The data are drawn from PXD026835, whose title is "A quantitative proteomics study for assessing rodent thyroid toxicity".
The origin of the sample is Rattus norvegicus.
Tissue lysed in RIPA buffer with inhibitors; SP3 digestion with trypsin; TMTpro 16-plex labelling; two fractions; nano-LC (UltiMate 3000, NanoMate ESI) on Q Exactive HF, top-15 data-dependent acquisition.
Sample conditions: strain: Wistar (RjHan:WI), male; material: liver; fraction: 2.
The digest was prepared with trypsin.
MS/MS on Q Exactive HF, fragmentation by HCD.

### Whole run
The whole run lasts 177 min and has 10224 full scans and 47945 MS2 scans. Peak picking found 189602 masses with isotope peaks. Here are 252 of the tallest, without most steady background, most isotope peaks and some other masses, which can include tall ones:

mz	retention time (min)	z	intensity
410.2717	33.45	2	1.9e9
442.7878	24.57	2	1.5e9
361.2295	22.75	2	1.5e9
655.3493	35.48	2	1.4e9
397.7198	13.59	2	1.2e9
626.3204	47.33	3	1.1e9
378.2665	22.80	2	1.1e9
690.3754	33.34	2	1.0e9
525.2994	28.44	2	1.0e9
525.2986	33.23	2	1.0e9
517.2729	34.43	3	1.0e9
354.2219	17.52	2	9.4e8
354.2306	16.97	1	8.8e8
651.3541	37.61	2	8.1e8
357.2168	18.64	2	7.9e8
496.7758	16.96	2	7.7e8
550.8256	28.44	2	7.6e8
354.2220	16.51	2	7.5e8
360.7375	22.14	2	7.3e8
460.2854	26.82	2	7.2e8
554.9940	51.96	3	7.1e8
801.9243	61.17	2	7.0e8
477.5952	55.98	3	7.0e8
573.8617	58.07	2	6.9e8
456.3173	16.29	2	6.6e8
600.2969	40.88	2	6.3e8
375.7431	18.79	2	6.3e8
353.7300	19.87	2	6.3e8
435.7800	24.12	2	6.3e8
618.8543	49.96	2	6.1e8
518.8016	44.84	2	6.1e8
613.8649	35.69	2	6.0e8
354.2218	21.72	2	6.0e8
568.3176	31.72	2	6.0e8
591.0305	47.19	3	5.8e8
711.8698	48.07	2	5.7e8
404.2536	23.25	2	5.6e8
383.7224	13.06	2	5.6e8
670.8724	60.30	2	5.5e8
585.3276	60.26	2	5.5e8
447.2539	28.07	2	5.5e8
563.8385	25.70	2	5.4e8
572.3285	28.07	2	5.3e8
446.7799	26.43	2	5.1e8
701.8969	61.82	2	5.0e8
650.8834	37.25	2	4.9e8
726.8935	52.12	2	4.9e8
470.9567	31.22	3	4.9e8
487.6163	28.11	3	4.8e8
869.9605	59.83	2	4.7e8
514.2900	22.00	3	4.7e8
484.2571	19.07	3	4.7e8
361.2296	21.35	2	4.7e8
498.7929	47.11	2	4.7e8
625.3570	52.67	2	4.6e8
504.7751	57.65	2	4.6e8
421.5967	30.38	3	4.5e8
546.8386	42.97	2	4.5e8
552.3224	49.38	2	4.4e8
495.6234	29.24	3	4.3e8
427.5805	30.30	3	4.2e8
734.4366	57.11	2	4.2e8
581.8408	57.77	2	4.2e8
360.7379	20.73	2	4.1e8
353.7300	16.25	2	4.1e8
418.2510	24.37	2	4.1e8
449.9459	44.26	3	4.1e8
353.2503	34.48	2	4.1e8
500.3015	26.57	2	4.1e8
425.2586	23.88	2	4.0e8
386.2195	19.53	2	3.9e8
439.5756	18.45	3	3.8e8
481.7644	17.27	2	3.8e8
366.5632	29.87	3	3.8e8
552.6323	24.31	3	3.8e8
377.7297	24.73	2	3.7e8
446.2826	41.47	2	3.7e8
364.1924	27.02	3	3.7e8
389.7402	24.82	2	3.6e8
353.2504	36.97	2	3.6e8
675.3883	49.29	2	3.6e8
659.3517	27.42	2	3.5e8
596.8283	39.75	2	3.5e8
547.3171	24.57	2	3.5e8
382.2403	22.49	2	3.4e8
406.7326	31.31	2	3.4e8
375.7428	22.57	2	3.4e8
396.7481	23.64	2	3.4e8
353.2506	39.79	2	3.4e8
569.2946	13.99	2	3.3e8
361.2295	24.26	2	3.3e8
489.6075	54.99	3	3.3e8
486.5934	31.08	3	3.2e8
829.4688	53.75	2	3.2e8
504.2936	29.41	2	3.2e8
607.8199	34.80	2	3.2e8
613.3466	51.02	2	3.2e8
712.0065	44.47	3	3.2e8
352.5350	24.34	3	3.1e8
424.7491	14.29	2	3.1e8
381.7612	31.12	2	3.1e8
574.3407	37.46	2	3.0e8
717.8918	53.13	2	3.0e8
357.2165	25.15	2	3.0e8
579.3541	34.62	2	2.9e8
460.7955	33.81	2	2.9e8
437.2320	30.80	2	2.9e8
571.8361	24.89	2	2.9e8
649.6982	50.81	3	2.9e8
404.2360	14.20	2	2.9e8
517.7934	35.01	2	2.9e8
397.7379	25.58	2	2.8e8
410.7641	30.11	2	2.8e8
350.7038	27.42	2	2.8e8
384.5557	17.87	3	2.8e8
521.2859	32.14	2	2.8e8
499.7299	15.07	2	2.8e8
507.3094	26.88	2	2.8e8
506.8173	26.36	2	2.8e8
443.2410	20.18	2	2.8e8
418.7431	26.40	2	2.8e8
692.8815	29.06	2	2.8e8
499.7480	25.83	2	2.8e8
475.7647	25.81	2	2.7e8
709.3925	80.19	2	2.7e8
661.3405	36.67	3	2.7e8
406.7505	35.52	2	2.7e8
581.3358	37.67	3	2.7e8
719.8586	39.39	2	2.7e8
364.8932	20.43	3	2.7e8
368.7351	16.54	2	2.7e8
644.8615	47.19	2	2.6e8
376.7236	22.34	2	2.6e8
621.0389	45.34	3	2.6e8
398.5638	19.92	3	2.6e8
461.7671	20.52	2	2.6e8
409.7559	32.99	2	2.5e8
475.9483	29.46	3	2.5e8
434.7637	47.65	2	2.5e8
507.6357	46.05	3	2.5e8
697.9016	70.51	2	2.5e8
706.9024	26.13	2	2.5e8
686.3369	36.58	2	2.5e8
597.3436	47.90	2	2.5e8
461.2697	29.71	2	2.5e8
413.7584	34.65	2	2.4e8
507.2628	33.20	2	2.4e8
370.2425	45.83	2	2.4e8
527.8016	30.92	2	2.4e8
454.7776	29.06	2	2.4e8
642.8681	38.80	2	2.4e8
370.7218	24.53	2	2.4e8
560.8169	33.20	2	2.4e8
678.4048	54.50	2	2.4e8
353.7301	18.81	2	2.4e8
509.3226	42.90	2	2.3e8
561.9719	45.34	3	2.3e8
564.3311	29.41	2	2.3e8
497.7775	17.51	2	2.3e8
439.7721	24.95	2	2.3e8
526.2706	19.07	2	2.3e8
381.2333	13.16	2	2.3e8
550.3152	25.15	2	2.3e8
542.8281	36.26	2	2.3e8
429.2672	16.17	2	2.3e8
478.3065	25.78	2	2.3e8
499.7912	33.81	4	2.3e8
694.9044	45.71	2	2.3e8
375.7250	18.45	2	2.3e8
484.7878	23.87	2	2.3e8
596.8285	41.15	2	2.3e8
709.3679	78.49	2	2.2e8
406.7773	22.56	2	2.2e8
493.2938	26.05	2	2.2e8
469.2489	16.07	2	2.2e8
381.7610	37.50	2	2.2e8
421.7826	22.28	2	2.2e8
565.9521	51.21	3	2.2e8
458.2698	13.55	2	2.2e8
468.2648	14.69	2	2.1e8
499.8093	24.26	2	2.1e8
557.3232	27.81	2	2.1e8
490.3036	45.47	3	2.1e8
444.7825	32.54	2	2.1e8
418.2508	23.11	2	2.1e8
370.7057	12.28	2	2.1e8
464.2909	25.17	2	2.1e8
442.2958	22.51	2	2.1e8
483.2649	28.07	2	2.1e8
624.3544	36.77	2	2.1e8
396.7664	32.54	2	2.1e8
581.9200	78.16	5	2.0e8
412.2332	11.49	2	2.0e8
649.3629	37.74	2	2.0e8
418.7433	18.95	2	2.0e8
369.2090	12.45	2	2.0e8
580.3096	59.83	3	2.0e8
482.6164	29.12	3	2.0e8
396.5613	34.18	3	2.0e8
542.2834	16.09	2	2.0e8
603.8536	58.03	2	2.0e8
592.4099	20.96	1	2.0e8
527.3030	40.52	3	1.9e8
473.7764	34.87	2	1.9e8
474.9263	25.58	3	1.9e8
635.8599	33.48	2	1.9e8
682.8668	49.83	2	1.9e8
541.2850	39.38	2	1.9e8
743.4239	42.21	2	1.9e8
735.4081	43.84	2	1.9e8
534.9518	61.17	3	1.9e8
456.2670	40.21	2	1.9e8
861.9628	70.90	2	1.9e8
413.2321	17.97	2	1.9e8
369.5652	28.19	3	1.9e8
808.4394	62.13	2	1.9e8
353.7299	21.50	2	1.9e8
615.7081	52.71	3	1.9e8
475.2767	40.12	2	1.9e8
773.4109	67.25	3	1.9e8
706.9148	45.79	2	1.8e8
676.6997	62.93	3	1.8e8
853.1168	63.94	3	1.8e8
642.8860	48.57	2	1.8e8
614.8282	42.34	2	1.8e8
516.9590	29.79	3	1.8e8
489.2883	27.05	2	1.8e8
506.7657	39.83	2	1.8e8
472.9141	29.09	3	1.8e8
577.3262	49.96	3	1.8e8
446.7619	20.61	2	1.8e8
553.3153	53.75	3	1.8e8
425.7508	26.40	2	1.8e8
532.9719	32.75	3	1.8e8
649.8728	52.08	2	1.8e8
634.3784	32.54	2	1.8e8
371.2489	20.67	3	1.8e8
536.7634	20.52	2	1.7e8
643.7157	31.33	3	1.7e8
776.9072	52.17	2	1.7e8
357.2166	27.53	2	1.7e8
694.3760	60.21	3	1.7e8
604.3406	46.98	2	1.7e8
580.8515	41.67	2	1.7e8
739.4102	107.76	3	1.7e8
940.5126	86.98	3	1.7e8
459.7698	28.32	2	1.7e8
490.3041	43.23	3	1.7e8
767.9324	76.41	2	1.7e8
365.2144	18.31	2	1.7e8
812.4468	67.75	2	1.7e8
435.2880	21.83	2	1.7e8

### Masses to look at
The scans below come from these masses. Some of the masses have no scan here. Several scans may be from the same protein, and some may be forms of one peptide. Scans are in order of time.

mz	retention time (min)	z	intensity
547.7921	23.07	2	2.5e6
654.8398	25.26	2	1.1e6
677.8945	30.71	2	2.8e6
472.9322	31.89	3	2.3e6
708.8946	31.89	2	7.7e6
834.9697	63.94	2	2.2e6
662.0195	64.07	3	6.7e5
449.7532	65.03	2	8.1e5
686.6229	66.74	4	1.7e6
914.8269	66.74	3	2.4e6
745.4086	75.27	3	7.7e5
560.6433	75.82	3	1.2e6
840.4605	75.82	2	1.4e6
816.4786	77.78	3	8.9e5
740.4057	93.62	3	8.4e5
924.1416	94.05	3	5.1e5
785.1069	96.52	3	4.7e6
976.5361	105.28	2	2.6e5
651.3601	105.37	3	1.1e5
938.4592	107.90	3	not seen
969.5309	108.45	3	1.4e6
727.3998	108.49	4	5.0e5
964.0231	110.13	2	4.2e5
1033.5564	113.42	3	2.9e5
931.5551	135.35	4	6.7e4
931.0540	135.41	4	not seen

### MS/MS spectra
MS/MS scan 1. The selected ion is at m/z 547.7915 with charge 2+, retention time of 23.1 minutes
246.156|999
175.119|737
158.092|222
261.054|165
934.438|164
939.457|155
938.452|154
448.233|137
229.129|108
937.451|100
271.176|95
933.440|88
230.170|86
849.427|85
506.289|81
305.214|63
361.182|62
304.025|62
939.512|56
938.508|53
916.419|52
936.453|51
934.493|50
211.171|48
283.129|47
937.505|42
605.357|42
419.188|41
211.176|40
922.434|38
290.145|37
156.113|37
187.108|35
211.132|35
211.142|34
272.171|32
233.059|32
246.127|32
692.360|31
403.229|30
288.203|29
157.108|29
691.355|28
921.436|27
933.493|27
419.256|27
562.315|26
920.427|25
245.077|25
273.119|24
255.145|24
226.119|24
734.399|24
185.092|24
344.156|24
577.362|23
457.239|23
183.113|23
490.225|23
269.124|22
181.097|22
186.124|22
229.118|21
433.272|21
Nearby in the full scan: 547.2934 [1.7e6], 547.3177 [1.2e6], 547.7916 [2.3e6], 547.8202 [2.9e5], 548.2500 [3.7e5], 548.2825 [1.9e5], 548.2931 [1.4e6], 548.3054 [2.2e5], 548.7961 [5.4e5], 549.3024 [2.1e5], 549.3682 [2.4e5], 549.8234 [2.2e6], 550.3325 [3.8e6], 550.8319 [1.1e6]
Peak annotations:
| m/z | ion |
|---|---|
| 175.119 | y1 |
| 246.156 | y2 |
| 361.182 | y3 |
| 490.225 | y4 |
| 419.256 | b2 |
| 506.289 | b3 |
| 605.357 | b4 |
| 734.399 | b5 |
| 849.427 | b6 |
| 157.108 | y1-H2O |
| 158.092 | y1-NH3 |
| 229.129 | y2-NH3 |
| 344.156 | y3-NH3 |
| 577.362 | a4 |
| 187.108 | SV internal |
| 229.118 | VE internal |
| 245.077 | ED internal |
| 305.214 | cleaved tag |
Candidates, best first:
  [TMTpro]-GGSVEDAR (prob. 0.99)

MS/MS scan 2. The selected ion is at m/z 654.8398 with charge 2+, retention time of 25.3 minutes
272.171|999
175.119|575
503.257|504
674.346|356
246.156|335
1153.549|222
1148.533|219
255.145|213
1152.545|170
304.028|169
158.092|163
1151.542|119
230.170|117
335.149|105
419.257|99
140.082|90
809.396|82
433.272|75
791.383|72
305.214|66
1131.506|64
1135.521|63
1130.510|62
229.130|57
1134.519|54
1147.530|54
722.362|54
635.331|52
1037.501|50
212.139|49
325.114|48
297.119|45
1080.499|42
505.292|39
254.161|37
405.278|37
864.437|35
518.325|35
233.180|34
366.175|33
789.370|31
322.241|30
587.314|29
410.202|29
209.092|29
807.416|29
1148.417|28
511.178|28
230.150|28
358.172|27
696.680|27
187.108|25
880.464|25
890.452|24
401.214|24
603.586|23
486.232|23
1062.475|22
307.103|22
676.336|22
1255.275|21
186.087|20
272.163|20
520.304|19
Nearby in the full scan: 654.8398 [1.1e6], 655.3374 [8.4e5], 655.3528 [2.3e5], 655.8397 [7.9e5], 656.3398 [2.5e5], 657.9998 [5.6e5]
Peak annotations:
| m/z | ion |
|---|---|
| 175.119 | y1 |
| 272.171 | y2 |
| 401.214 | y3 |
| 587.314 | y5 |
| 674.346 | y6 |
| 789.370 | y7 |
| 433.272 | b1 |
| 520.304 | b2 |
| 635.331 | b3 |
| 722.362 | b4 |
| 809.396 | b5 |
| 1037.501 | b7 |
| 158.092 | y1-NH3 |
| 254.161 | y2-H2O |
| 255.145 | y2-NH3 |
| 791.383 | b5-H2O |
| 890.452 | b6-H2O |
| 405.278 | a1 |
| 187.108 | SV internal |
| 305.214 | cleaved tag |
Candidates, best first:
  [TMTpro]-QSDSSVEPR (prob. 0.99)

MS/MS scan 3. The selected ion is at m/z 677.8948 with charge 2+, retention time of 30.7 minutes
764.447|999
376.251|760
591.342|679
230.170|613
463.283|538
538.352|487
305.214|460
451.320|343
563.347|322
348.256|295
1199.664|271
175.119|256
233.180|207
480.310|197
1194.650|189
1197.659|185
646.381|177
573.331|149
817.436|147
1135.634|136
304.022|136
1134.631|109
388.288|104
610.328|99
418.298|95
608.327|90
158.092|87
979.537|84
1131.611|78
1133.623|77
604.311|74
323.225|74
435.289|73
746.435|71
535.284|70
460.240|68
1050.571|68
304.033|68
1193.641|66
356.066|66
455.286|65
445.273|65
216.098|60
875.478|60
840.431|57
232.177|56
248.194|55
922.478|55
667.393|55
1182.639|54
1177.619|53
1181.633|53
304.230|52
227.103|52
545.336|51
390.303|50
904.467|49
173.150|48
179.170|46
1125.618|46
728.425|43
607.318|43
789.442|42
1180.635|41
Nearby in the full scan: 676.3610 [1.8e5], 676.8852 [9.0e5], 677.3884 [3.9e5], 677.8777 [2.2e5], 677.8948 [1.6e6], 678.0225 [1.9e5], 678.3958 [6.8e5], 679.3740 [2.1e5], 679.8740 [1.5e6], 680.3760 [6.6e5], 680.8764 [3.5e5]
Peak annotations:
| m/z | ion |
|---|---|
| 451.320 | y1 |
| 667.393 | y3 |
| 764.447 | y4 |
| 463.283 | b2 |
| 591.342 | b4 |
| 904.467 | b7 |
| 746.435 | y4-H2O |
| 875.478 | y6-NH3 |
| 445.273 | b2-H2O |
| 573.331 | b4-H2O |
| 435.289 | a2 |
| 563.347 | a4 |
| 305.214 | cleaved tag |
Candidates, best first:
  [TMTpro]-TGAGPSEK[TMTpro] (prob. 0.50)
  [TMTpro]-GATGPTDK[TMTpro] (prob. 0.05)

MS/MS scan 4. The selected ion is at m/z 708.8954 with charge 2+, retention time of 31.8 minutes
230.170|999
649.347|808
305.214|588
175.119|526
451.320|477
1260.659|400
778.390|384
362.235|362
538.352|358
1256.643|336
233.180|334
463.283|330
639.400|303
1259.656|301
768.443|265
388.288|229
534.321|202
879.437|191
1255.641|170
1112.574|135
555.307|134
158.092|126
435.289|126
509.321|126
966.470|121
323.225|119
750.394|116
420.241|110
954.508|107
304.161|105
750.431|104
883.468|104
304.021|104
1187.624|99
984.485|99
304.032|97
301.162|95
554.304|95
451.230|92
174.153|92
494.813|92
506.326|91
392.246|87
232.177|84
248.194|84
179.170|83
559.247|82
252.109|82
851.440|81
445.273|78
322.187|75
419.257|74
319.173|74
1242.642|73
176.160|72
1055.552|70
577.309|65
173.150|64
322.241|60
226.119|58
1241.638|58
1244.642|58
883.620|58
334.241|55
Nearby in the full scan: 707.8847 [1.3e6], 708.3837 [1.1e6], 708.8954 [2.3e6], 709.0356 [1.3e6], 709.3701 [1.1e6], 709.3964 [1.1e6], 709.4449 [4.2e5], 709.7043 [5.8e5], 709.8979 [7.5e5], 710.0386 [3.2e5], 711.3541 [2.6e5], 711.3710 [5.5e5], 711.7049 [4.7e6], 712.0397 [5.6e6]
Peak annotations:
| m/z | ion |
|---|---|
| 451.320 | y1 |
| 538.352 | y2 |
| 639.400 | y3 |
| 768.443 | y4 |
| 883.468 | y5 |
| 954.508 | y6 |
| 1055.552 | y7 |
| 362.235 | b1 |
| 463.283 | b2 |
| 534.321 | b3 |
| 649.347 | b4 |
| 778.390 | b5 |
| 879.437 | b6 |
| 966.470 | b7 |
| 750.431 | y4-H2O |
| 445.273 | b2-H2O |
| 334.241 | a1 |
| 435.289 | a2 |
| 506.326 | a3 |
| 750.394 | a5 |
| 851.440 | a6 |
| 305.214 | cleaved tag |
Candidates, best first:
  [TMTpro]-GTADETSK[TMTpro] (prob. 0.99)

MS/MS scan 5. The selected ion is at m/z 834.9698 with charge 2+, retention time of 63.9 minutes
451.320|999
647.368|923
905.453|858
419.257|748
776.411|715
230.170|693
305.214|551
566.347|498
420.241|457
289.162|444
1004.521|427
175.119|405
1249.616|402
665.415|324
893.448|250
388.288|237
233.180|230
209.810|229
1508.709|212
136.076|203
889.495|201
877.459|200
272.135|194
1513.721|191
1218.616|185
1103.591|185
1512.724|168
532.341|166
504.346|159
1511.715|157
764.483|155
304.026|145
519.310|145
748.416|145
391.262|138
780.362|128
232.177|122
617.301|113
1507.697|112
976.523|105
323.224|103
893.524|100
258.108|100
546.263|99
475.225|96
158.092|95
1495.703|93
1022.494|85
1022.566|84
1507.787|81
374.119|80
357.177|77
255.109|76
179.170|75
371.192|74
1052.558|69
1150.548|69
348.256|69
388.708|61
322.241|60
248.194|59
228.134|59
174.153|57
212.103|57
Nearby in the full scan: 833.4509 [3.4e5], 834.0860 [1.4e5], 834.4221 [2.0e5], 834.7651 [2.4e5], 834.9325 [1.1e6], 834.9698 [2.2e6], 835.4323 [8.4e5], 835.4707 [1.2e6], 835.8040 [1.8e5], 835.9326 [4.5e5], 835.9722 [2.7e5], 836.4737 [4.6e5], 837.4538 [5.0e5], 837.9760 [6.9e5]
Peak annotations:
| m/z | ion |
|---|---|
| 451.320 | y1 |
| 566.347 | y2 |
| 665.415 | y3 |
| 764.483 | y4 |
| 893.524 | y5 |
| 1022.566 | y6 |
| 419.257 | b1 |
| 532.341 | b2 |
| 647.368 | b3 |
| 776.411 | b4 |
| 905.453 | b5 |
| 1004.521 | b6 |
| 1103.591 | b7 |
| 1218.616 | b8 |
| 391.262 | a1 |
| 504.346 | a2 |
| 748.416 | a4 |
| 877.459 | a5 |
| 976.523 | a6 |
| 374.119 | DEE internal |
| 305.214 | cleaved tag |
Candidates, best first:
  [TMTpro]-NLDEEVVDK[TMTpro] (prob. 0.99)
Further peaks fit a co-eluting peptide: [TMTpro]-DVQELYAAGENR/2 at m/z 834.93, with y1 175.119, y2 289.162, y4 475.225, b2 519.310, y5 546.263, y6 617.301, y7 780.362, b5 889.495, y8 893.448, y9 1022.494, b6 1052.558, y10 1150.548, y11 1249.616

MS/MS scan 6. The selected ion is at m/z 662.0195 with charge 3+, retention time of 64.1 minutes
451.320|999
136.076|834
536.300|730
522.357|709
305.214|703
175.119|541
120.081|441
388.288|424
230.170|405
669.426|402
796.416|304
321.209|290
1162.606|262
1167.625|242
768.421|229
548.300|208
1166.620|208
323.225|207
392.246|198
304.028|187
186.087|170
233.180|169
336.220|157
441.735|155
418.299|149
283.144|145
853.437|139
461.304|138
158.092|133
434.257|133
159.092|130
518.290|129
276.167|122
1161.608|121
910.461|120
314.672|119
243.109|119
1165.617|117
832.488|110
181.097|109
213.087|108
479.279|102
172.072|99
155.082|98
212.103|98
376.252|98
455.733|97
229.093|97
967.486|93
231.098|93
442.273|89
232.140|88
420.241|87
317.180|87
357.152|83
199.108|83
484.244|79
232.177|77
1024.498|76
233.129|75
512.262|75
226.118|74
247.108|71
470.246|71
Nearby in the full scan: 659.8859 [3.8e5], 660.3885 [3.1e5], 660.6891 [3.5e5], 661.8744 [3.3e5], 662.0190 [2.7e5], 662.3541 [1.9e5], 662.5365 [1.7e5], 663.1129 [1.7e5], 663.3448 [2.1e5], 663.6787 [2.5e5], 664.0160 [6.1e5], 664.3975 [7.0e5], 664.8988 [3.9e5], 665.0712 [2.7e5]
Peak annotations:
| m/z | ion |
|---|---|
| 451.320 | y1 |
| 522.357 | y2 |
| 669.426 | y3 |
| 832.488 | y4 |
| 392.246 | b1 |
| 479.279 | b2 |
| 536.300 | b3 |
| 796.416 | b5 |
| 853.437 | b6 |
| 910.461 | b7 |
| 967.486 | b8 |
| 1024.498 | b9 |
| 518.290 | b3-H2O |
| 768.421 | a5 |
| 155.082 | GP internal |
| 158.092 | GQ-CO internal |
| 172.072 | GGG internal |
| 186.087 | GQ internal |
| 229.093 | GGGG internal |
| 243.109 | GGQ internal |
| 120.081 | immonium F |
| 136.076 | immonium Y |
| 305.214 | cleaved tag |
Candidates, best first:
  [TMTpro]-SSGPYGGGGQYFAK[TMTpro] (prob. 0.99)

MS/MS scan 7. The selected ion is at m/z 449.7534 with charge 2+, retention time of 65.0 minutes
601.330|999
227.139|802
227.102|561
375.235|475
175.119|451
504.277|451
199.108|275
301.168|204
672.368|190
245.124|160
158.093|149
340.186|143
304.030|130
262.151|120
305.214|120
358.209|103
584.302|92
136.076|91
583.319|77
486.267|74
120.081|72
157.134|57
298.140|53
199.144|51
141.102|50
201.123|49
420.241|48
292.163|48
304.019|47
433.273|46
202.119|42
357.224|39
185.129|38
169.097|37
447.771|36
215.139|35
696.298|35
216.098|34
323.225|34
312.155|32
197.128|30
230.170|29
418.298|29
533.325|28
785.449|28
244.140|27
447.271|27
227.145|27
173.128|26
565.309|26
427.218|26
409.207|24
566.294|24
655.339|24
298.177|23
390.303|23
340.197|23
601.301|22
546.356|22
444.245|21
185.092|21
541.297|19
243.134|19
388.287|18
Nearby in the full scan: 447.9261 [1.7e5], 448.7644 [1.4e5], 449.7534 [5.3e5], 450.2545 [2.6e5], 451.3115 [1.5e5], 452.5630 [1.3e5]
Peak annotations:
| m/z | ion |
|---|---|
| 175.119 | y1 |
| 262.151 | y2 |
| 375.235 | y3 |
| 504.277 | y4 |
| 601.330 | y5 |
| 301.168 | y5 2+ |
| 672.368 | y6 |
| 785.449 | y7 |
| 227.139 | b2 |
| 298.177 | b3 |
| 158.093 | y1-NH3 |
| 244.140 | y2-H2O |
| 245.124 | y2-NH3 |
| 357.224 | y3-H2O |
| 358.209 | y3-NH3 |
| 486.267 | y4-H2O |
| 583.319 | y5-H2O |
| 584.302 | y5-NH3 |
| 292.163 | y5-H2O 2+ |
| 655.339 | y6-NH3 |
| 199.144 | a2 |
| 141.102 | AP-CO internal |
| 157.134 | LA-CO internal |
| 169.097 | AP internal |
| 173.128 | LS-CO internal |
| 185.129 | LA internal |
| 199.108 | PE-CO internal |
| 201.123 | LS internal |
| 215.139 | EL-CO internal |
| 227.102 | PE internal |
| 243.134 | EL internal |
| 298.140 | APE internal |
| 340.186 | PEL internal |
| 427.218 | PELS internal |
Candidates, best first:
  [Acetyl]-ALAPELSR (prob. 0.99)

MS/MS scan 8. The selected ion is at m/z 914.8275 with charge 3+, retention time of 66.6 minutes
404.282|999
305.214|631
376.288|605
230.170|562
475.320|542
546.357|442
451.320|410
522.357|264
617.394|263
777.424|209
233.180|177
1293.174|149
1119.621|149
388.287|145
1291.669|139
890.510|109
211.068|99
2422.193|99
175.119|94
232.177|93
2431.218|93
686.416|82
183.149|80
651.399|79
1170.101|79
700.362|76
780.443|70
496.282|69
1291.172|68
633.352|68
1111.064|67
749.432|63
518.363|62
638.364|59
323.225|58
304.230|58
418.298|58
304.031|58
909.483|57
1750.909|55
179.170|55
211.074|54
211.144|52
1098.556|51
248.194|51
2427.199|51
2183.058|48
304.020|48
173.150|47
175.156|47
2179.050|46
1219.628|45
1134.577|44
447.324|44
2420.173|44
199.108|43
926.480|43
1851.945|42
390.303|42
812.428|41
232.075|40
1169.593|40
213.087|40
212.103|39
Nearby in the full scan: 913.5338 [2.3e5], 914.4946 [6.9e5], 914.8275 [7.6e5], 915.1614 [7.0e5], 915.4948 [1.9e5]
Peak annotations:
| m/z | ion |
|---|---|
| 451.320 | y1 |
| 522.357 | y2 |
| 651.399 | y3 |
| 780.443 | y4 |
| 909.483 | y5 |
| 1119.621 | y7 |
| 638.364 | y8 2+ |
| 1750.909 | y13 |
| 1851.945 | y14 |
| 926.480 | y14 2+ |
| 1098.556 | y17 2+ |
| 1169.593 | y19 2+ |
| 404.282 | b1 |
| 475.320 | b2 |
| 546.357 | b3 |
| 617.394 | b4 |
| 777.424 | b5 |
| 890.510 | b6 |
| 376.288 | a1 |
| 447.324 | a2 |
| 518.363 | a3 |
| 749.432 | a5 |
| 183.149 | PL-CO internal |
| 211.144 | PL internal |
| 232.075 | AC[Carbamidomethyl] internal |
| 305.214 | cleaved tag |
| 1170.101 | y19 2+ isotope |
Candidates, best first:
  [TMTpro]-VAAAC[Carbamidomethyl]LTSSTAERPLEEEAK[TMTpro] selected as M+1 (prob. 0.99)

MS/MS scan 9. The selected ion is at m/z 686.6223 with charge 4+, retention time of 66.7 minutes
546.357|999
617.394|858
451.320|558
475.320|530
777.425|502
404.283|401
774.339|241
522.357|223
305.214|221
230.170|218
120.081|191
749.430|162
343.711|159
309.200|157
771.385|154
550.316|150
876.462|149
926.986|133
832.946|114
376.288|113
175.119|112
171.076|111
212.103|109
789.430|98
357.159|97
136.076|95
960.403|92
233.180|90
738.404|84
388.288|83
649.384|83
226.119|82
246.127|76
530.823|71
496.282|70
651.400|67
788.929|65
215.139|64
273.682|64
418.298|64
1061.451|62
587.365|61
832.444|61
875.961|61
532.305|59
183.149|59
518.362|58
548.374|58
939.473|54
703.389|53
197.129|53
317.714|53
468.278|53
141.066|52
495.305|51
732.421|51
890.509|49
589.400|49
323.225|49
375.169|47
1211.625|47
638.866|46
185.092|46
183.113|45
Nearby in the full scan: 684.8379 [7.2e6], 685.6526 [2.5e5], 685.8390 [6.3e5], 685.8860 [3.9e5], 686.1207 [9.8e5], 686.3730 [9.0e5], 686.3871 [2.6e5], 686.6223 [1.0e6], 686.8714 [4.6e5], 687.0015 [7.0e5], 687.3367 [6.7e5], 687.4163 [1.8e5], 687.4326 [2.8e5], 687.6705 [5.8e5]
Peak annotations:
| m/z | ion |
|---|---|
| 451.320 | y1 |
| 522.357 | y2 |
| 651.400 | y3 |
| 738.404 | y10 2+ |
| 788.929 | y11 2+ |
| 832.444 | y12 2+ |
| 875.961 | y13 2+ |
| 404.283 | b1 |
| 475.320 | b2 |
| 546.357 | b3 |
| 617.394 | b4 |
| 777.425 | b5 |
| 890.509 | b6 |
| 376.288 | a1 |
| 518.362 | a3 |
| 589.400 | a4 |
| 749.430 | a5 |
| 197.129 | LT-H2O internal |
| 215.139 | LT internal |
| 357.159 | C[Carbamidomethyl]LT-H2O internal |
| 375.169 | C[Carbamidomethyl]LT internal |
| 305.214 | cleaved tag |
| 789.430 | y11 2+ isotope |
| 832.946 | y12 2+ isotope |
| 876.462 | y13 2+ isotope |
Candidates, best first:
  [TMTpro]-VAAAC[Carbamidomethyl]LTSSTAERPLEEEAK[TMTpro] selected as M+2 (prob. 0.99)

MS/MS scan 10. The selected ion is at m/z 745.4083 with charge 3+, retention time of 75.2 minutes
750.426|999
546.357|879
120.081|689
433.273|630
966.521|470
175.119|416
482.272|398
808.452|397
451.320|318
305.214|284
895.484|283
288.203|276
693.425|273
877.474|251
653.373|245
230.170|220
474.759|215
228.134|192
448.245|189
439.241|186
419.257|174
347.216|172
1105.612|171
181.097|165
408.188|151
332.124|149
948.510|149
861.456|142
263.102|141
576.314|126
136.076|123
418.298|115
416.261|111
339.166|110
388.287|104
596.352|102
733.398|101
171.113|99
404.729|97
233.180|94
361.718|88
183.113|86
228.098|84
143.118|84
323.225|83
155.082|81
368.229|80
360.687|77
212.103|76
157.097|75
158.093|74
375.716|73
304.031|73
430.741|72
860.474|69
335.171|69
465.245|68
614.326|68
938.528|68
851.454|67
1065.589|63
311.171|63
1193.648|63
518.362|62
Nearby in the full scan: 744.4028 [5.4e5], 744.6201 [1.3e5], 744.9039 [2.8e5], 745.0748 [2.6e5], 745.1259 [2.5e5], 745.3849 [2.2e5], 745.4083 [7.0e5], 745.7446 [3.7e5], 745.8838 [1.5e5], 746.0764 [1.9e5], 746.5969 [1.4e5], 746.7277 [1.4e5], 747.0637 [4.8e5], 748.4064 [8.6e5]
Peak annotations:
| m/z | ion |
|---|---|
| 175.119 | y1 |
| 416.261 | y3 |
| 433.273 | b1 |
| 546.357 | b2 |
| 693.425 | b3 |
| 808.452 | b4 |
| 895.484 | b5 |
| 966.521 | b6 |
| 1065.589 | b7 |
| 1193.648 | b9 |
| 158.093 | y1-NH3 |
| 596.352 | y5-CH4SO |
| 653.373 | y6-CH4SO |
| 750.426 | y7-CH4SO |
| 1105.612 | y11-CH4SO |
| 877.474 | b5-H2O |
| 948.510 | b6-H2O |
| 518.362 | a2 |
| 938.528 | a6 |
| 228.134 | AVG internal |
| 120.081 | immonium F |
| 305.214 | cleaved tag |
Candidates, best first:
  [TMTpro]-QLFDSAVGAVQPGPM[Oxidation]LQR (prob. 0.90)

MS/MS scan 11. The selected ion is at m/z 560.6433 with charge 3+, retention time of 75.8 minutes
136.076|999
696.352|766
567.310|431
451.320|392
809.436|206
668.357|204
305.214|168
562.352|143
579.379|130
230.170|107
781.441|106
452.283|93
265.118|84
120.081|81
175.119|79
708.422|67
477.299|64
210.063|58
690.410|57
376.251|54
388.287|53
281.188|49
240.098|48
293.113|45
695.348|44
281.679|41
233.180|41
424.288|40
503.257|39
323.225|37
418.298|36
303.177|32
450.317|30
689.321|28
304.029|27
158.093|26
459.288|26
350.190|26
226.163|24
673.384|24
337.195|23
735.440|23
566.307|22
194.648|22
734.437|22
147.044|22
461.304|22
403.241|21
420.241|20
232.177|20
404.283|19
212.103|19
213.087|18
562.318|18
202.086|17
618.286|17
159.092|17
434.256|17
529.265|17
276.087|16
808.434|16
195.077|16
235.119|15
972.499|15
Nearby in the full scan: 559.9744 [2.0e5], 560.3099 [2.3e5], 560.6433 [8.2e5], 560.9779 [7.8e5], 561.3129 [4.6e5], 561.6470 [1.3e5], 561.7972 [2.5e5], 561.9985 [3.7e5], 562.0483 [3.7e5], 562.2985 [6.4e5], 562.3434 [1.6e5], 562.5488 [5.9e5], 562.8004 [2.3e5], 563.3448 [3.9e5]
Peak annotations:
| m/z | ion |
|---|---|
| 451.320 | y1 |
| 226.163 | y1 2+ |
| 579.379 | y2 |
| 708.422 | y3 |
| 452.283 | b1 |
| 567.310 | b2 |
| 696.352 | b3 |
| 809.436 | b4 |
| 972.499 | b5 |
| 562.352 | y2-NH3 |
| 281.679 | y2-NH3 2+ |
| 690.410 | y3-H2O |
| 424.288 | a1 |
| 668.357 | a3 |
| 781.441 | a4 |
| 265.118 | YE-CO internal |
| 293.113 | YE internal |
| 120.081 | immonium F |
| 136.076 | immonium Y |
| 305.214 | cleaved tag |
Candidates, best first:
  [TMTpro]-FDEIYEQK[TMTpro] (prob. 0.99)

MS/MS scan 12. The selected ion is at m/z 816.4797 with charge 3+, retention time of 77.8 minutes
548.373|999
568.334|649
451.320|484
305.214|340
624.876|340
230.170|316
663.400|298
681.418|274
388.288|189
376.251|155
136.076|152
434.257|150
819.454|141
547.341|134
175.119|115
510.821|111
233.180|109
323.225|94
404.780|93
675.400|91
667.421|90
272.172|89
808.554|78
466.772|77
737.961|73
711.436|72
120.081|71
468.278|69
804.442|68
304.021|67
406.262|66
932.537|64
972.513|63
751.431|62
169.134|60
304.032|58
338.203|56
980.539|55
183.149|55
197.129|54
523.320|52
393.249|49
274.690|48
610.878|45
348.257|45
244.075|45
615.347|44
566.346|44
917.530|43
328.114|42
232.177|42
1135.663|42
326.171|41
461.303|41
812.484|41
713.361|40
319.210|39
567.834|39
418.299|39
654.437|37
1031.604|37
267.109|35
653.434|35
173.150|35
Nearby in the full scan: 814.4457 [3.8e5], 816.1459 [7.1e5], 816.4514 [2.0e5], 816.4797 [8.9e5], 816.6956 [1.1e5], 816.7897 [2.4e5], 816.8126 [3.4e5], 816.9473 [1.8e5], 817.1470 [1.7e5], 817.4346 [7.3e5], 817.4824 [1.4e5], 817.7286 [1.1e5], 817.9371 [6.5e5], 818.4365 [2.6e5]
Peak annotations:
| m/z | ion |
|---|---|
| 451.320 | y1 |
| 548.373 | y2 |
| 274.690 | y2 2+ |
| 711.436 | y3 |
| 812.484 | y4 |
| 972.513 | y5 |
| 376.251 | b1 |
| 808.554 | b2 |
| 404.780 | b2 2+ |
| 510.821 | b4 2+ |
| 1135.663 | b5 |
| 568.334 | b5 2+ |
| 624.876 | b6 2+ |
| 681.418 | b7 2+ |
| 737.961 | b8 2+ |
| 348.257 | a1 |
| 328.114 | PDD internal |
| 136.076 | immonium Y |
| 305.214 | cleaved tag |
Candidates, best first:
  [TMTpro]-AK[TMTpro]PDDLLIC[Carbamidomethyl]TYPK[TMTpro] selected as M+1 (prob. 0.99)

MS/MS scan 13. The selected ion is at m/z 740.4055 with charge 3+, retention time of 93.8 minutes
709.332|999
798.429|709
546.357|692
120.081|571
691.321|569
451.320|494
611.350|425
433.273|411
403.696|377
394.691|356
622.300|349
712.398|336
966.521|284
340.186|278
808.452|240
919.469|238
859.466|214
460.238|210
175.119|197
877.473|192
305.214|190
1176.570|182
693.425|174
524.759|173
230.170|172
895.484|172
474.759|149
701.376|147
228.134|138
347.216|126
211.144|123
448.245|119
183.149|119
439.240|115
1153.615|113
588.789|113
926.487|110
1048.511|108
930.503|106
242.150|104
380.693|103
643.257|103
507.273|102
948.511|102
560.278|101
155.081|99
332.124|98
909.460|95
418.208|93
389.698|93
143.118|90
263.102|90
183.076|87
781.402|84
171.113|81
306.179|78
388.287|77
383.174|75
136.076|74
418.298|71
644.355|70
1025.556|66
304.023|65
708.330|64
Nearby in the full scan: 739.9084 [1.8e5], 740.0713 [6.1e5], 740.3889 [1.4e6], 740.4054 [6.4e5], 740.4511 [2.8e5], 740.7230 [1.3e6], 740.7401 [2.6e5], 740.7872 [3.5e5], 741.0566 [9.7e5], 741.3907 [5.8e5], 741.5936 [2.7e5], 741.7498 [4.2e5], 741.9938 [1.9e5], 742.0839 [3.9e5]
Peak annotations:
| m/z | ion |
|---|---|
| 175.119 | y1 |
| 644.355 | y5 |
| 701.376 | y6 |
| 798.429 | y7 |
| 926.487 | y8 |
| 1025.556 | y9 |
| 1153.615 | y11 |
| 433.273 | b1 |
| 546.357 | b2 |
| 693.425 | b3 |
| 808.452 | b4 |
| 895.484 | b5 |
| 966.521 | b6 |
| 781.402 | y7-NH3 |
| 909.460 | y8-NH3 |
| 877.473 | b5-H2O |
| 948.511 | b6-H2O |
| 228.134 | AVG internal |
| 383.174 | PGPM internal |
| 120.081 | immonium F |
| 305.214 | cleaved tag |
Candidates, best first:
  [TMTpro]-QLFDSAVGAVQPGPMLQR selected as M+1 (prob. 0.99)

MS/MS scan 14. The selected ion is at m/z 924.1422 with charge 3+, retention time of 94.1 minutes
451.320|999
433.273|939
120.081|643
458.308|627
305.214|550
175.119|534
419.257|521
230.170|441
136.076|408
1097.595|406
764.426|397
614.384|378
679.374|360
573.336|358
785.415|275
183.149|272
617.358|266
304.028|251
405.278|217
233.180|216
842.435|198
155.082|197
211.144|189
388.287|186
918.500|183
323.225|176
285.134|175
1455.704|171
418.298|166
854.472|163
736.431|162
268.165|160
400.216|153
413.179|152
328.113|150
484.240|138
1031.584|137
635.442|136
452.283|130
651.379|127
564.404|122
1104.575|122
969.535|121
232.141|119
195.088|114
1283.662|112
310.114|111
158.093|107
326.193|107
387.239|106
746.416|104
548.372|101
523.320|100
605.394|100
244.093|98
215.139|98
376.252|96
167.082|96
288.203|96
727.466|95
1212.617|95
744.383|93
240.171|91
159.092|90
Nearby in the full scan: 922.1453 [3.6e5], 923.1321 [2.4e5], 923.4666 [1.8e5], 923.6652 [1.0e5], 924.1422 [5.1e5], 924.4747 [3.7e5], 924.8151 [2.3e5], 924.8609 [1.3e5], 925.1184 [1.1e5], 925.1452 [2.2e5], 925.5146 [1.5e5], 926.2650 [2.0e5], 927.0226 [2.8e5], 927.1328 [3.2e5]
Peak annotations:
| m/z | ion |
|---|---|
| 175.119 | y1 |
| 288.203 | y2 |
| 458.308 | y4 |
| 573.336 | y5 |
| 785.415 | y7 |
| 969.535 | y9 |
| 1097.595 | y11 |
| 1212.617 | y12 |
| 1283.662 | y13 |
| 1455.704 | y15 |
| 433.273 | b1 |
| 617.358 | b3 |
| 764.426 | b4 |
| 918.500 | b6 |
| 1031.584 | b7 |
| 744.383 | b11 2+ |
| 158.093 | y1-NH3 |
| 746.416 | b4-H2O |
| 405.278 | a1 |
| 736.431 | a4 |
| 244.093 | GDA internal |
| 268.165 | PGL internal |
| 310.114 | HGD internal |
| 328.113 | PDD internal |
| 120.081 | immonium F |
| 305.214 | cleaved tag |
Candidates, best first:
  [TMTpro]-QPSFPGLFHGDADGAALPDDVALR (prob. 0.99)

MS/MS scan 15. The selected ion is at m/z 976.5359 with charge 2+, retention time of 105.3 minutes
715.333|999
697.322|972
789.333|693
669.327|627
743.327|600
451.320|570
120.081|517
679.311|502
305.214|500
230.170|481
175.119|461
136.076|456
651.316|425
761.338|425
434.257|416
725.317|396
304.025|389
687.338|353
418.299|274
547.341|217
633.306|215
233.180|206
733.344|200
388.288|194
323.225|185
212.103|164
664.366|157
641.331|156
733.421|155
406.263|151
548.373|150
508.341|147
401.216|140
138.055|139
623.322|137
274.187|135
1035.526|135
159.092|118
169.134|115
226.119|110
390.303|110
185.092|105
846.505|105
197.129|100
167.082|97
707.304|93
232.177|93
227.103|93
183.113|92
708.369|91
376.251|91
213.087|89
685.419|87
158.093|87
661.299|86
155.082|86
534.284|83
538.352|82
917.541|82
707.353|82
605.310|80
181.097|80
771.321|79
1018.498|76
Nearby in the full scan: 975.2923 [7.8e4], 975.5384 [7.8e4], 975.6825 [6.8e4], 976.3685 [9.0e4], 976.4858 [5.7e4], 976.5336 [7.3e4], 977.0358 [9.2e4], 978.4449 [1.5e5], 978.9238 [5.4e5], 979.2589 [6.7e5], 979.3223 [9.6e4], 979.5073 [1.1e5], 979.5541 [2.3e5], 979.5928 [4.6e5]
Peak annotations:
| m/z | ion |
|---|---|
| 175.119 | y1 |
| 274.187 | y2 |
| 1035.526 | y8 |
| 434.257 | b1 |
| 547.341 | b2 |
| 733.421 | b3 |
| 846.505 | b4 |
| 917.541 | b5 |
| 158.093 | y1-NH3 |
| 1018.498 | y8-NH3 |
| 406.263 | a1 |
| 633.306 | PPQFY internal |
| 120.081 | immonium F |
| 136.076 | immonium Y |
| 159.092 | immonium W |
| 305.214 | cleaved tag |
Candidates, best first:
  [TMTpro]-EIWLAPPQFYEVR (prob. 0.99)

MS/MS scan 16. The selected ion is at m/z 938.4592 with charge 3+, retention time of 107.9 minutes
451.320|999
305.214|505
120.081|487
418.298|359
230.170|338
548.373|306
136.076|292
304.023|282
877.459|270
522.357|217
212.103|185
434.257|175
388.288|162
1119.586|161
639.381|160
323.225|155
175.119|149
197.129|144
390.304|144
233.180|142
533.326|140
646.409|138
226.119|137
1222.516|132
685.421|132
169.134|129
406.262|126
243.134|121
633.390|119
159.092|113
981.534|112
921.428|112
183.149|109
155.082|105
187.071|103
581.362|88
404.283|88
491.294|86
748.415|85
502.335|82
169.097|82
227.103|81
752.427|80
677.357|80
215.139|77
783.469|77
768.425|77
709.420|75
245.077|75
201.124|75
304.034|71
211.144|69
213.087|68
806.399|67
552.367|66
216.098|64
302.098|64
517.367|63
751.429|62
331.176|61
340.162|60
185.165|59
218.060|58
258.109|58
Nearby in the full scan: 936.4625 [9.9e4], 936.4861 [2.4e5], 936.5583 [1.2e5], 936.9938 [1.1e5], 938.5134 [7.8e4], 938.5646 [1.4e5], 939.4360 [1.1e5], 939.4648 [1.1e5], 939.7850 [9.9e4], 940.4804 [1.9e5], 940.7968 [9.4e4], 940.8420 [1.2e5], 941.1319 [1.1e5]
Peak annotations:
| m/z | ion |
|---|---|
| 451.320 | y1 |
| 522.357 | y2 |
| 685.421 | y3 |
| 491.294 | b1 |
| 677.357 | b3 |
| 806.399 | b4 |
| 921.428 | b5 |
| 1222.516 | b8 |
| 302.098 | EDG internal |
| 120.081 | immonium F |
| 136.076 | immonium Y |
| 159.092 | immonium W |
| 305.214 | cleaved tag |
Candidates, best first:
  [TMTpro]-WADEDGEDLVDTC[Carbamidomethyl]GFLYAK[TMTpro] selected as M+1 (prob. 0.90)

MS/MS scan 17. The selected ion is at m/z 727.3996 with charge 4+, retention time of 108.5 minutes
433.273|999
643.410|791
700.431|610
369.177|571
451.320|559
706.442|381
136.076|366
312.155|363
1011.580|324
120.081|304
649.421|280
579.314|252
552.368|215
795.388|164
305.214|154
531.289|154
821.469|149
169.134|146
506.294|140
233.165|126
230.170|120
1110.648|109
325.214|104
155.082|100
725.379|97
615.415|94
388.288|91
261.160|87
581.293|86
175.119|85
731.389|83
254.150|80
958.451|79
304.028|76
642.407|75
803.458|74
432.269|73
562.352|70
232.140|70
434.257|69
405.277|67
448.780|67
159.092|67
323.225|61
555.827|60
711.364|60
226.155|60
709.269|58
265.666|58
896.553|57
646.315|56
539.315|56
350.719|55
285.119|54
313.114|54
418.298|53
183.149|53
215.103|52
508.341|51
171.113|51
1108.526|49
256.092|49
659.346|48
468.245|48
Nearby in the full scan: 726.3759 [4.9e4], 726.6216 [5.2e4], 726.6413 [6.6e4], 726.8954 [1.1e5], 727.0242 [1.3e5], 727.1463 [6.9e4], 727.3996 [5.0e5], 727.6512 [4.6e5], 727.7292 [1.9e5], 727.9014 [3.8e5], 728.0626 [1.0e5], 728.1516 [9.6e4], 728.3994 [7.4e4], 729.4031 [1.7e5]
Peak annotations:
| m/z | ion |
|---|---|
| 451.320 | y1 |
| 552.368 | y2 |
| 649.421 | y3 |
| 325.214 | y3 2+ |
| 706.442 | y4 |
| 821.469 | y5 |
| 433.273 | b1 |
| 643.410 | b3 |
| 700.431 | b4 |
| 896.553 | b6 |
| 1011.580 | b7 |
| 1110.648 | b8 |
| 803.458 | y5-H2O |
| 405.277 | a1 |
| 615.415 | a3 |
| 155.082 | GP internal |
| 171.113 | LG internal |
| 215.103 | VD internal |
| 233.165 | LF-CO internal |
| 254.150 | GPV internal |
| 261.160 | LF internal |
| 312.155 | PVD internal |
| 369.177 | GPVD internal |
| 579.314 | PLGPVD internal |
| 120.081 | immonium F |
| 305.214 | cleaved tag |
Candidates, best first:
  [TMTpro]-QPLGPVDVLFLSGGTDGQDGPTK[TMTpro] (prob. 0.99)

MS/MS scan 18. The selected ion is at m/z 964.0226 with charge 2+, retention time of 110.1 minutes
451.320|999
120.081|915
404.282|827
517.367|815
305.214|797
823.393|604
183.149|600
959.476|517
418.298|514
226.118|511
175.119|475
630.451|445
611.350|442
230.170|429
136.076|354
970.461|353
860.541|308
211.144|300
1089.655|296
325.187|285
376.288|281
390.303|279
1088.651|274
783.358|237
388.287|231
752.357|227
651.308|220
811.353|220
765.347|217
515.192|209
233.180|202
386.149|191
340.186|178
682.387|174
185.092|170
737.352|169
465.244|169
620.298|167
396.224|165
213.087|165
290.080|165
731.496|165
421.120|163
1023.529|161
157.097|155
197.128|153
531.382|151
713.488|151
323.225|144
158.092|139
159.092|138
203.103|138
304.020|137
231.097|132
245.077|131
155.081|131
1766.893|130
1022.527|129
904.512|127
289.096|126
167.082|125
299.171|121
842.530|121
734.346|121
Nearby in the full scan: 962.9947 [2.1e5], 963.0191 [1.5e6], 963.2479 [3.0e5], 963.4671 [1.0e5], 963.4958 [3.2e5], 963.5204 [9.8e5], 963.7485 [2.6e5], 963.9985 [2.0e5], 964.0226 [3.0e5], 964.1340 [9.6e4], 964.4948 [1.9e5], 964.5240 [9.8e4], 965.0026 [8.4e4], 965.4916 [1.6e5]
Peak annotations: none
Candidates, best first: no reliable match

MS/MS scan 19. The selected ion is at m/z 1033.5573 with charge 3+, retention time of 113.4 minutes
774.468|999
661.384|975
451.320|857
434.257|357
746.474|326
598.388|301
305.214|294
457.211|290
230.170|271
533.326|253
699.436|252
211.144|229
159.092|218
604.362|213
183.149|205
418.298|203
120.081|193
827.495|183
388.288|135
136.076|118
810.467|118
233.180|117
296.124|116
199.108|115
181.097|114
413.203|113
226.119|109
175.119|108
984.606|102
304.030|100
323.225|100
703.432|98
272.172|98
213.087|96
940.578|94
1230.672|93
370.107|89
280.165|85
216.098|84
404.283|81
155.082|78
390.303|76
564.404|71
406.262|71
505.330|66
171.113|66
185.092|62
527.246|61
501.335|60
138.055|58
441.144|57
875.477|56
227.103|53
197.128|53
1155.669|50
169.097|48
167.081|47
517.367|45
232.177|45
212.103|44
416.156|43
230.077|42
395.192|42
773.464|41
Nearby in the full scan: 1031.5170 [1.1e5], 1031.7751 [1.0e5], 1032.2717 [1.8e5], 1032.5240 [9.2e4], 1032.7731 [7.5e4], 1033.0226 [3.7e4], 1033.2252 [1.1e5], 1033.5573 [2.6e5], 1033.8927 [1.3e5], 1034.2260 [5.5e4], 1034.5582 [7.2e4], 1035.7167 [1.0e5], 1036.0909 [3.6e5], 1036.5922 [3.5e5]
Peak annotations:
| m/z | ion |
|---|---|
| 451.320 | y1 |
| 598.388 | y2 |
| 699.436 | y3 |
| 827.495 | y4 |
| 940.578 | y5 |
| 1155.669 | y7 |
| 434.257 | b1 |
| 533.326 | b2 |
| 604.362 | b3 |
| 661.384 | b4 |
| 774.468 | b5 |
| 984.606 | b7 |
| 1230.672 | b9 |
| 810.467 | y4-NH3 |
| 406.262 | a1 |
| 505.330 | a2 |
| 746.474 | a5 |
| 171.113 | VA internal |
| 181.097 | PT-H2O internal |
| 183.149 | IP-CO internal |
| 185.092 | DP-CO internal |
| 199.108 | PT internal |
| 211.144 | IP internal |
| 213.087 | DP internal |
| 216.098 | SQ internal |
| 230.077 | N[Deamidated]N internal |
| 413.203 | DPTV internal |
| 416.156 | N[Deamidated]NW internal |
| 457.211 | PLMD internal |
| 527.246 | PTVN[Deamidated]N internal |
| 120.081 | immonium F |
| 159.092 | immonium W |
| 305.214 | cleaved tag |
Candidates, best first:
  [TMTpro]-EVAGIPLMDPTVN[Deamidated]NWSQIQTFK[TMTpro] selected as M+1 (prob. 0.45)
  [TMTpro]-EVAGIPLMDPTVNN[Deamidated]WSQIQTFK[TMTpro] selected as M+1 (prob. 0.40)

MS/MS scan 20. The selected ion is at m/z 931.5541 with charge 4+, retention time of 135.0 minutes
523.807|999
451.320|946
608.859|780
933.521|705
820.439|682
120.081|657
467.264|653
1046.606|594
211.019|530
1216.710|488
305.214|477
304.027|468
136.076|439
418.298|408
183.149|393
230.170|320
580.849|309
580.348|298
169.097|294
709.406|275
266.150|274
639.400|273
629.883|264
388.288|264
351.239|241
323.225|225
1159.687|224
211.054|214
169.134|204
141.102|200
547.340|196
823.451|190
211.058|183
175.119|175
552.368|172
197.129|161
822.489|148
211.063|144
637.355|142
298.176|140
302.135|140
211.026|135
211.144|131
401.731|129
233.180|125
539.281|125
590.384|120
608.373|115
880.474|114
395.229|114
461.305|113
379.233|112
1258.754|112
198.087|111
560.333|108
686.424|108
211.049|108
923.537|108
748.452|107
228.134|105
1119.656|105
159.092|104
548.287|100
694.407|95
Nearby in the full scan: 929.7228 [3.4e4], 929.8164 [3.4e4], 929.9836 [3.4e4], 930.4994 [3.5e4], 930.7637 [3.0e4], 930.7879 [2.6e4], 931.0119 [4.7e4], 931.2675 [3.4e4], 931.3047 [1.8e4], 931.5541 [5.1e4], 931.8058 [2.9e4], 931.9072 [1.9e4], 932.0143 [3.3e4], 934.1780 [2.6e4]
Peak annotations:
| m/z | ion |
|---|---|
| 451.320 | y1 |
| 709.406 | y3 |
| 822.489 | y4 |
| 923.537 | y5 |
| 1119.656 | y7 |
| 560.333 | y7 2+ |
| 1216.710 | y8 |
| 608.859 | y8 2+ |
| 418.298 | b1 |
| 590.384 | b3 |
| 820.439 | b5 |
| 933.521 | b6 |
| 1046.606 | b7 |
| 1159.687 | b8 |
| 1258.754 | b9 |
| 266.150 | PAP internal |
| 298.176 | PVT internal |
| 379.233 | LPAP internal |
| 395.229 | PPVT internal |
| 637.355 | PPVTLE internal |
| 305.214 | cleaved tag |
Candidates, best first:
  [TMTpro]-LTADDLLLVLISGGGSALLPAPIPPVTLEEK[TMTpro] selected as M+2 (prob. 0.90)

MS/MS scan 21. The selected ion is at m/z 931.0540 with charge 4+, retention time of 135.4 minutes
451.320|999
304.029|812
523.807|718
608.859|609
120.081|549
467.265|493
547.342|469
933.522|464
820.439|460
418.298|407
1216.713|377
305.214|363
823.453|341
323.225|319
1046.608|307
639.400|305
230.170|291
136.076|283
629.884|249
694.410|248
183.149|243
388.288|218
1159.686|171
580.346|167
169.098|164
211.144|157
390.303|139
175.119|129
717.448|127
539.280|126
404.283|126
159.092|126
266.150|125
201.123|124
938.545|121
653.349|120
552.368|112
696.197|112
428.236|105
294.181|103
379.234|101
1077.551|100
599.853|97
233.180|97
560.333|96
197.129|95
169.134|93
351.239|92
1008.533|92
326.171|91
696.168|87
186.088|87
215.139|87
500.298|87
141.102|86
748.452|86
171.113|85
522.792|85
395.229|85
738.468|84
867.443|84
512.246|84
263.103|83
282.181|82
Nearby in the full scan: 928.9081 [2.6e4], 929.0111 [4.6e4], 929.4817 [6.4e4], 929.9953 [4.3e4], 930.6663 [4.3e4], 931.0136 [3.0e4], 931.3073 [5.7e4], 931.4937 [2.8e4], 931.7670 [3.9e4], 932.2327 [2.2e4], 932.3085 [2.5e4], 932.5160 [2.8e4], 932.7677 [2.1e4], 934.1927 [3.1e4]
Peak annotations:
| m/z | ion |
|---|---|
| 451.320 | y1 |
| 560.333 | y7 2+ |
| 1216.713 | y8 |
| 608.859 | y8 2+ |
| 418.298 | b1 |
| 820.439 | b5 |
| 933.522 | b6 |
| 1046.608 | b7 |
| 1159.686 | b8 |
| 599.853 | y8-H2O 2+ |
| 390.303 | a1 |
| 266.150 | PAP internal |
| 282.181 | LPA internal |
| 294.181 | PPV internal |
| 379.234 | LPAP internal |
| 395.229 | PPVT internal |
| 305.214 | cleaved tag |
Candidates, best first:
  [TMTpro]-LTADDLLLVLISGGGSALLPAPIPPVTLEEK[TMTpro] (prob. 0.90)

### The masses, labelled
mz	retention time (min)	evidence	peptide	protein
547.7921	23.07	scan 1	[TMTpro]-GGSVEDAR	Dglucy
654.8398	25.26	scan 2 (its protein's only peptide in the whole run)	[TMTpro]-QSDSSVEPR	Slc35f6 (rests on one peptide)
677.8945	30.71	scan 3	[TMTpro]-TGAGPSEK[TMTpro] (uncertain)	-
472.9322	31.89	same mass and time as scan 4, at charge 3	[TMTpro]-GTADETSK[TMTpro]	Ap2m1
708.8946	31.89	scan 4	[TMTpro]-GTADETSK[TMTpro]	Ap2m1
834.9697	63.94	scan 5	[TMTpro]-NLDEEVVDK[TMTpro]	Sult1c2a (or a close relative)
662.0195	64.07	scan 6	[TMTpro]-SSGPYGGGGQYFAK[TMTpro]	Hnrnpa1
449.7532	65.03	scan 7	[Acetyl]-ALAPELSR	Sult1c2a (or a close relative)
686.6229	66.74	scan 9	[TMTpro]-VAAAC[Carbamidomethyl]LTSSTAERPLEEEAK[TMTpro] selected as M+2	Glyctk
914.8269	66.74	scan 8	[TMTpro]-VAAAC[Carbamidomethyl]LTSSTAERPLEEEAK[TMTpro] selected as M+1	Glyctk
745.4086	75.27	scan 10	[TMTpro]-QLFDSAVGAVQPGPM[Oxidation]LQR	Glyctk
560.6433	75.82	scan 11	[TMTpro]-FDEIYEQK[TMTpro]	Sult1c2a
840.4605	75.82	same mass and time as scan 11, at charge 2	[TMTpro]-FDEIYEQK[TMTpro]	Sult1c2a
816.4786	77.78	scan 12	[TMTpro]-AK[TMTpro]PDDLLIC[Carbamidomethyl]TYPK[TMTpro] selected as M+1	Sult1c2a (or a close relative)
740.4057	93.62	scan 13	[TMTpro]-QLFDSAVGAVQPGPMLQR selected as M+1	Glyctk
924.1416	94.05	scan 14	[TMTpro]-QPSFPGLFHGDADGAALPDDVALR	Nudt19
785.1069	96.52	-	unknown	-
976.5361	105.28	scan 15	[TMTpro]-EIWLAPPQFYEVR	Nudt19
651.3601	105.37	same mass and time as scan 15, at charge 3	[TMTpro]-EIWLAPPQFYEVR	Nudt19
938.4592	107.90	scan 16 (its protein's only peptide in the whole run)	[TMTpro]-WADEDGEDLVDTC[Carbamidomethyl]GFLYAK[TMTpro] selected as M+1	Cd302 (rests on one peptide)
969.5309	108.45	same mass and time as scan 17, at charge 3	[TMTpro]-QPLGPVDVLFLSGGTDGQDGPTK[TMTpro]	Glyctk
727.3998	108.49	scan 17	[TMTpro]-QPLGPVDVLFLSGGTDGQDGPTK[TMTpro]	Glyctk
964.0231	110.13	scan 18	unknown	-
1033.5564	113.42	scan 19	[TMTpro]-EVAGIPLMDPTVN[Deamidated]NWSQIQTFK[TMTpro] selected as M+1 (uncertain)	Sult1c2a
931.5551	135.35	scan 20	[TMTpro]-LTADDLLLVLISGGGSALLPAPIPPVTLEEK[TMTpro] selected as M+2	Glyctk
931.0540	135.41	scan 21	[TMTpro]-LTADDLLLVLISGGGSALLPAPIPPVTLEEK[TMTpro]	Glyctk

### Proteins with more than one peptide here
- Scans 5, 7, 11, 12 and 19: 5 peptides of Sulfotransferase 1C2A (Sult1c2a, Q9WUW9). These scans cover residues 2-9, 15-49, 215-223 and 277-284 of its 296 residues. 3 of the peptides could also come from a close relative.
- Scans 8, 9, 10, 13, 17, 20 and 21: 4 peptides of Glycerate kinase (Glyctk, Q0VGK3). These scans cover residues 40-57, 165-195, 354-373 and 437-459 of its 523 residues.
- Scans 14 and 15: 2 peptides of Acyl-coenzyme A diphosphatase NUDT19 (Nudt19, Q6AYD9). These scans cover residues 83-106 and 232-244 of its 357 residues.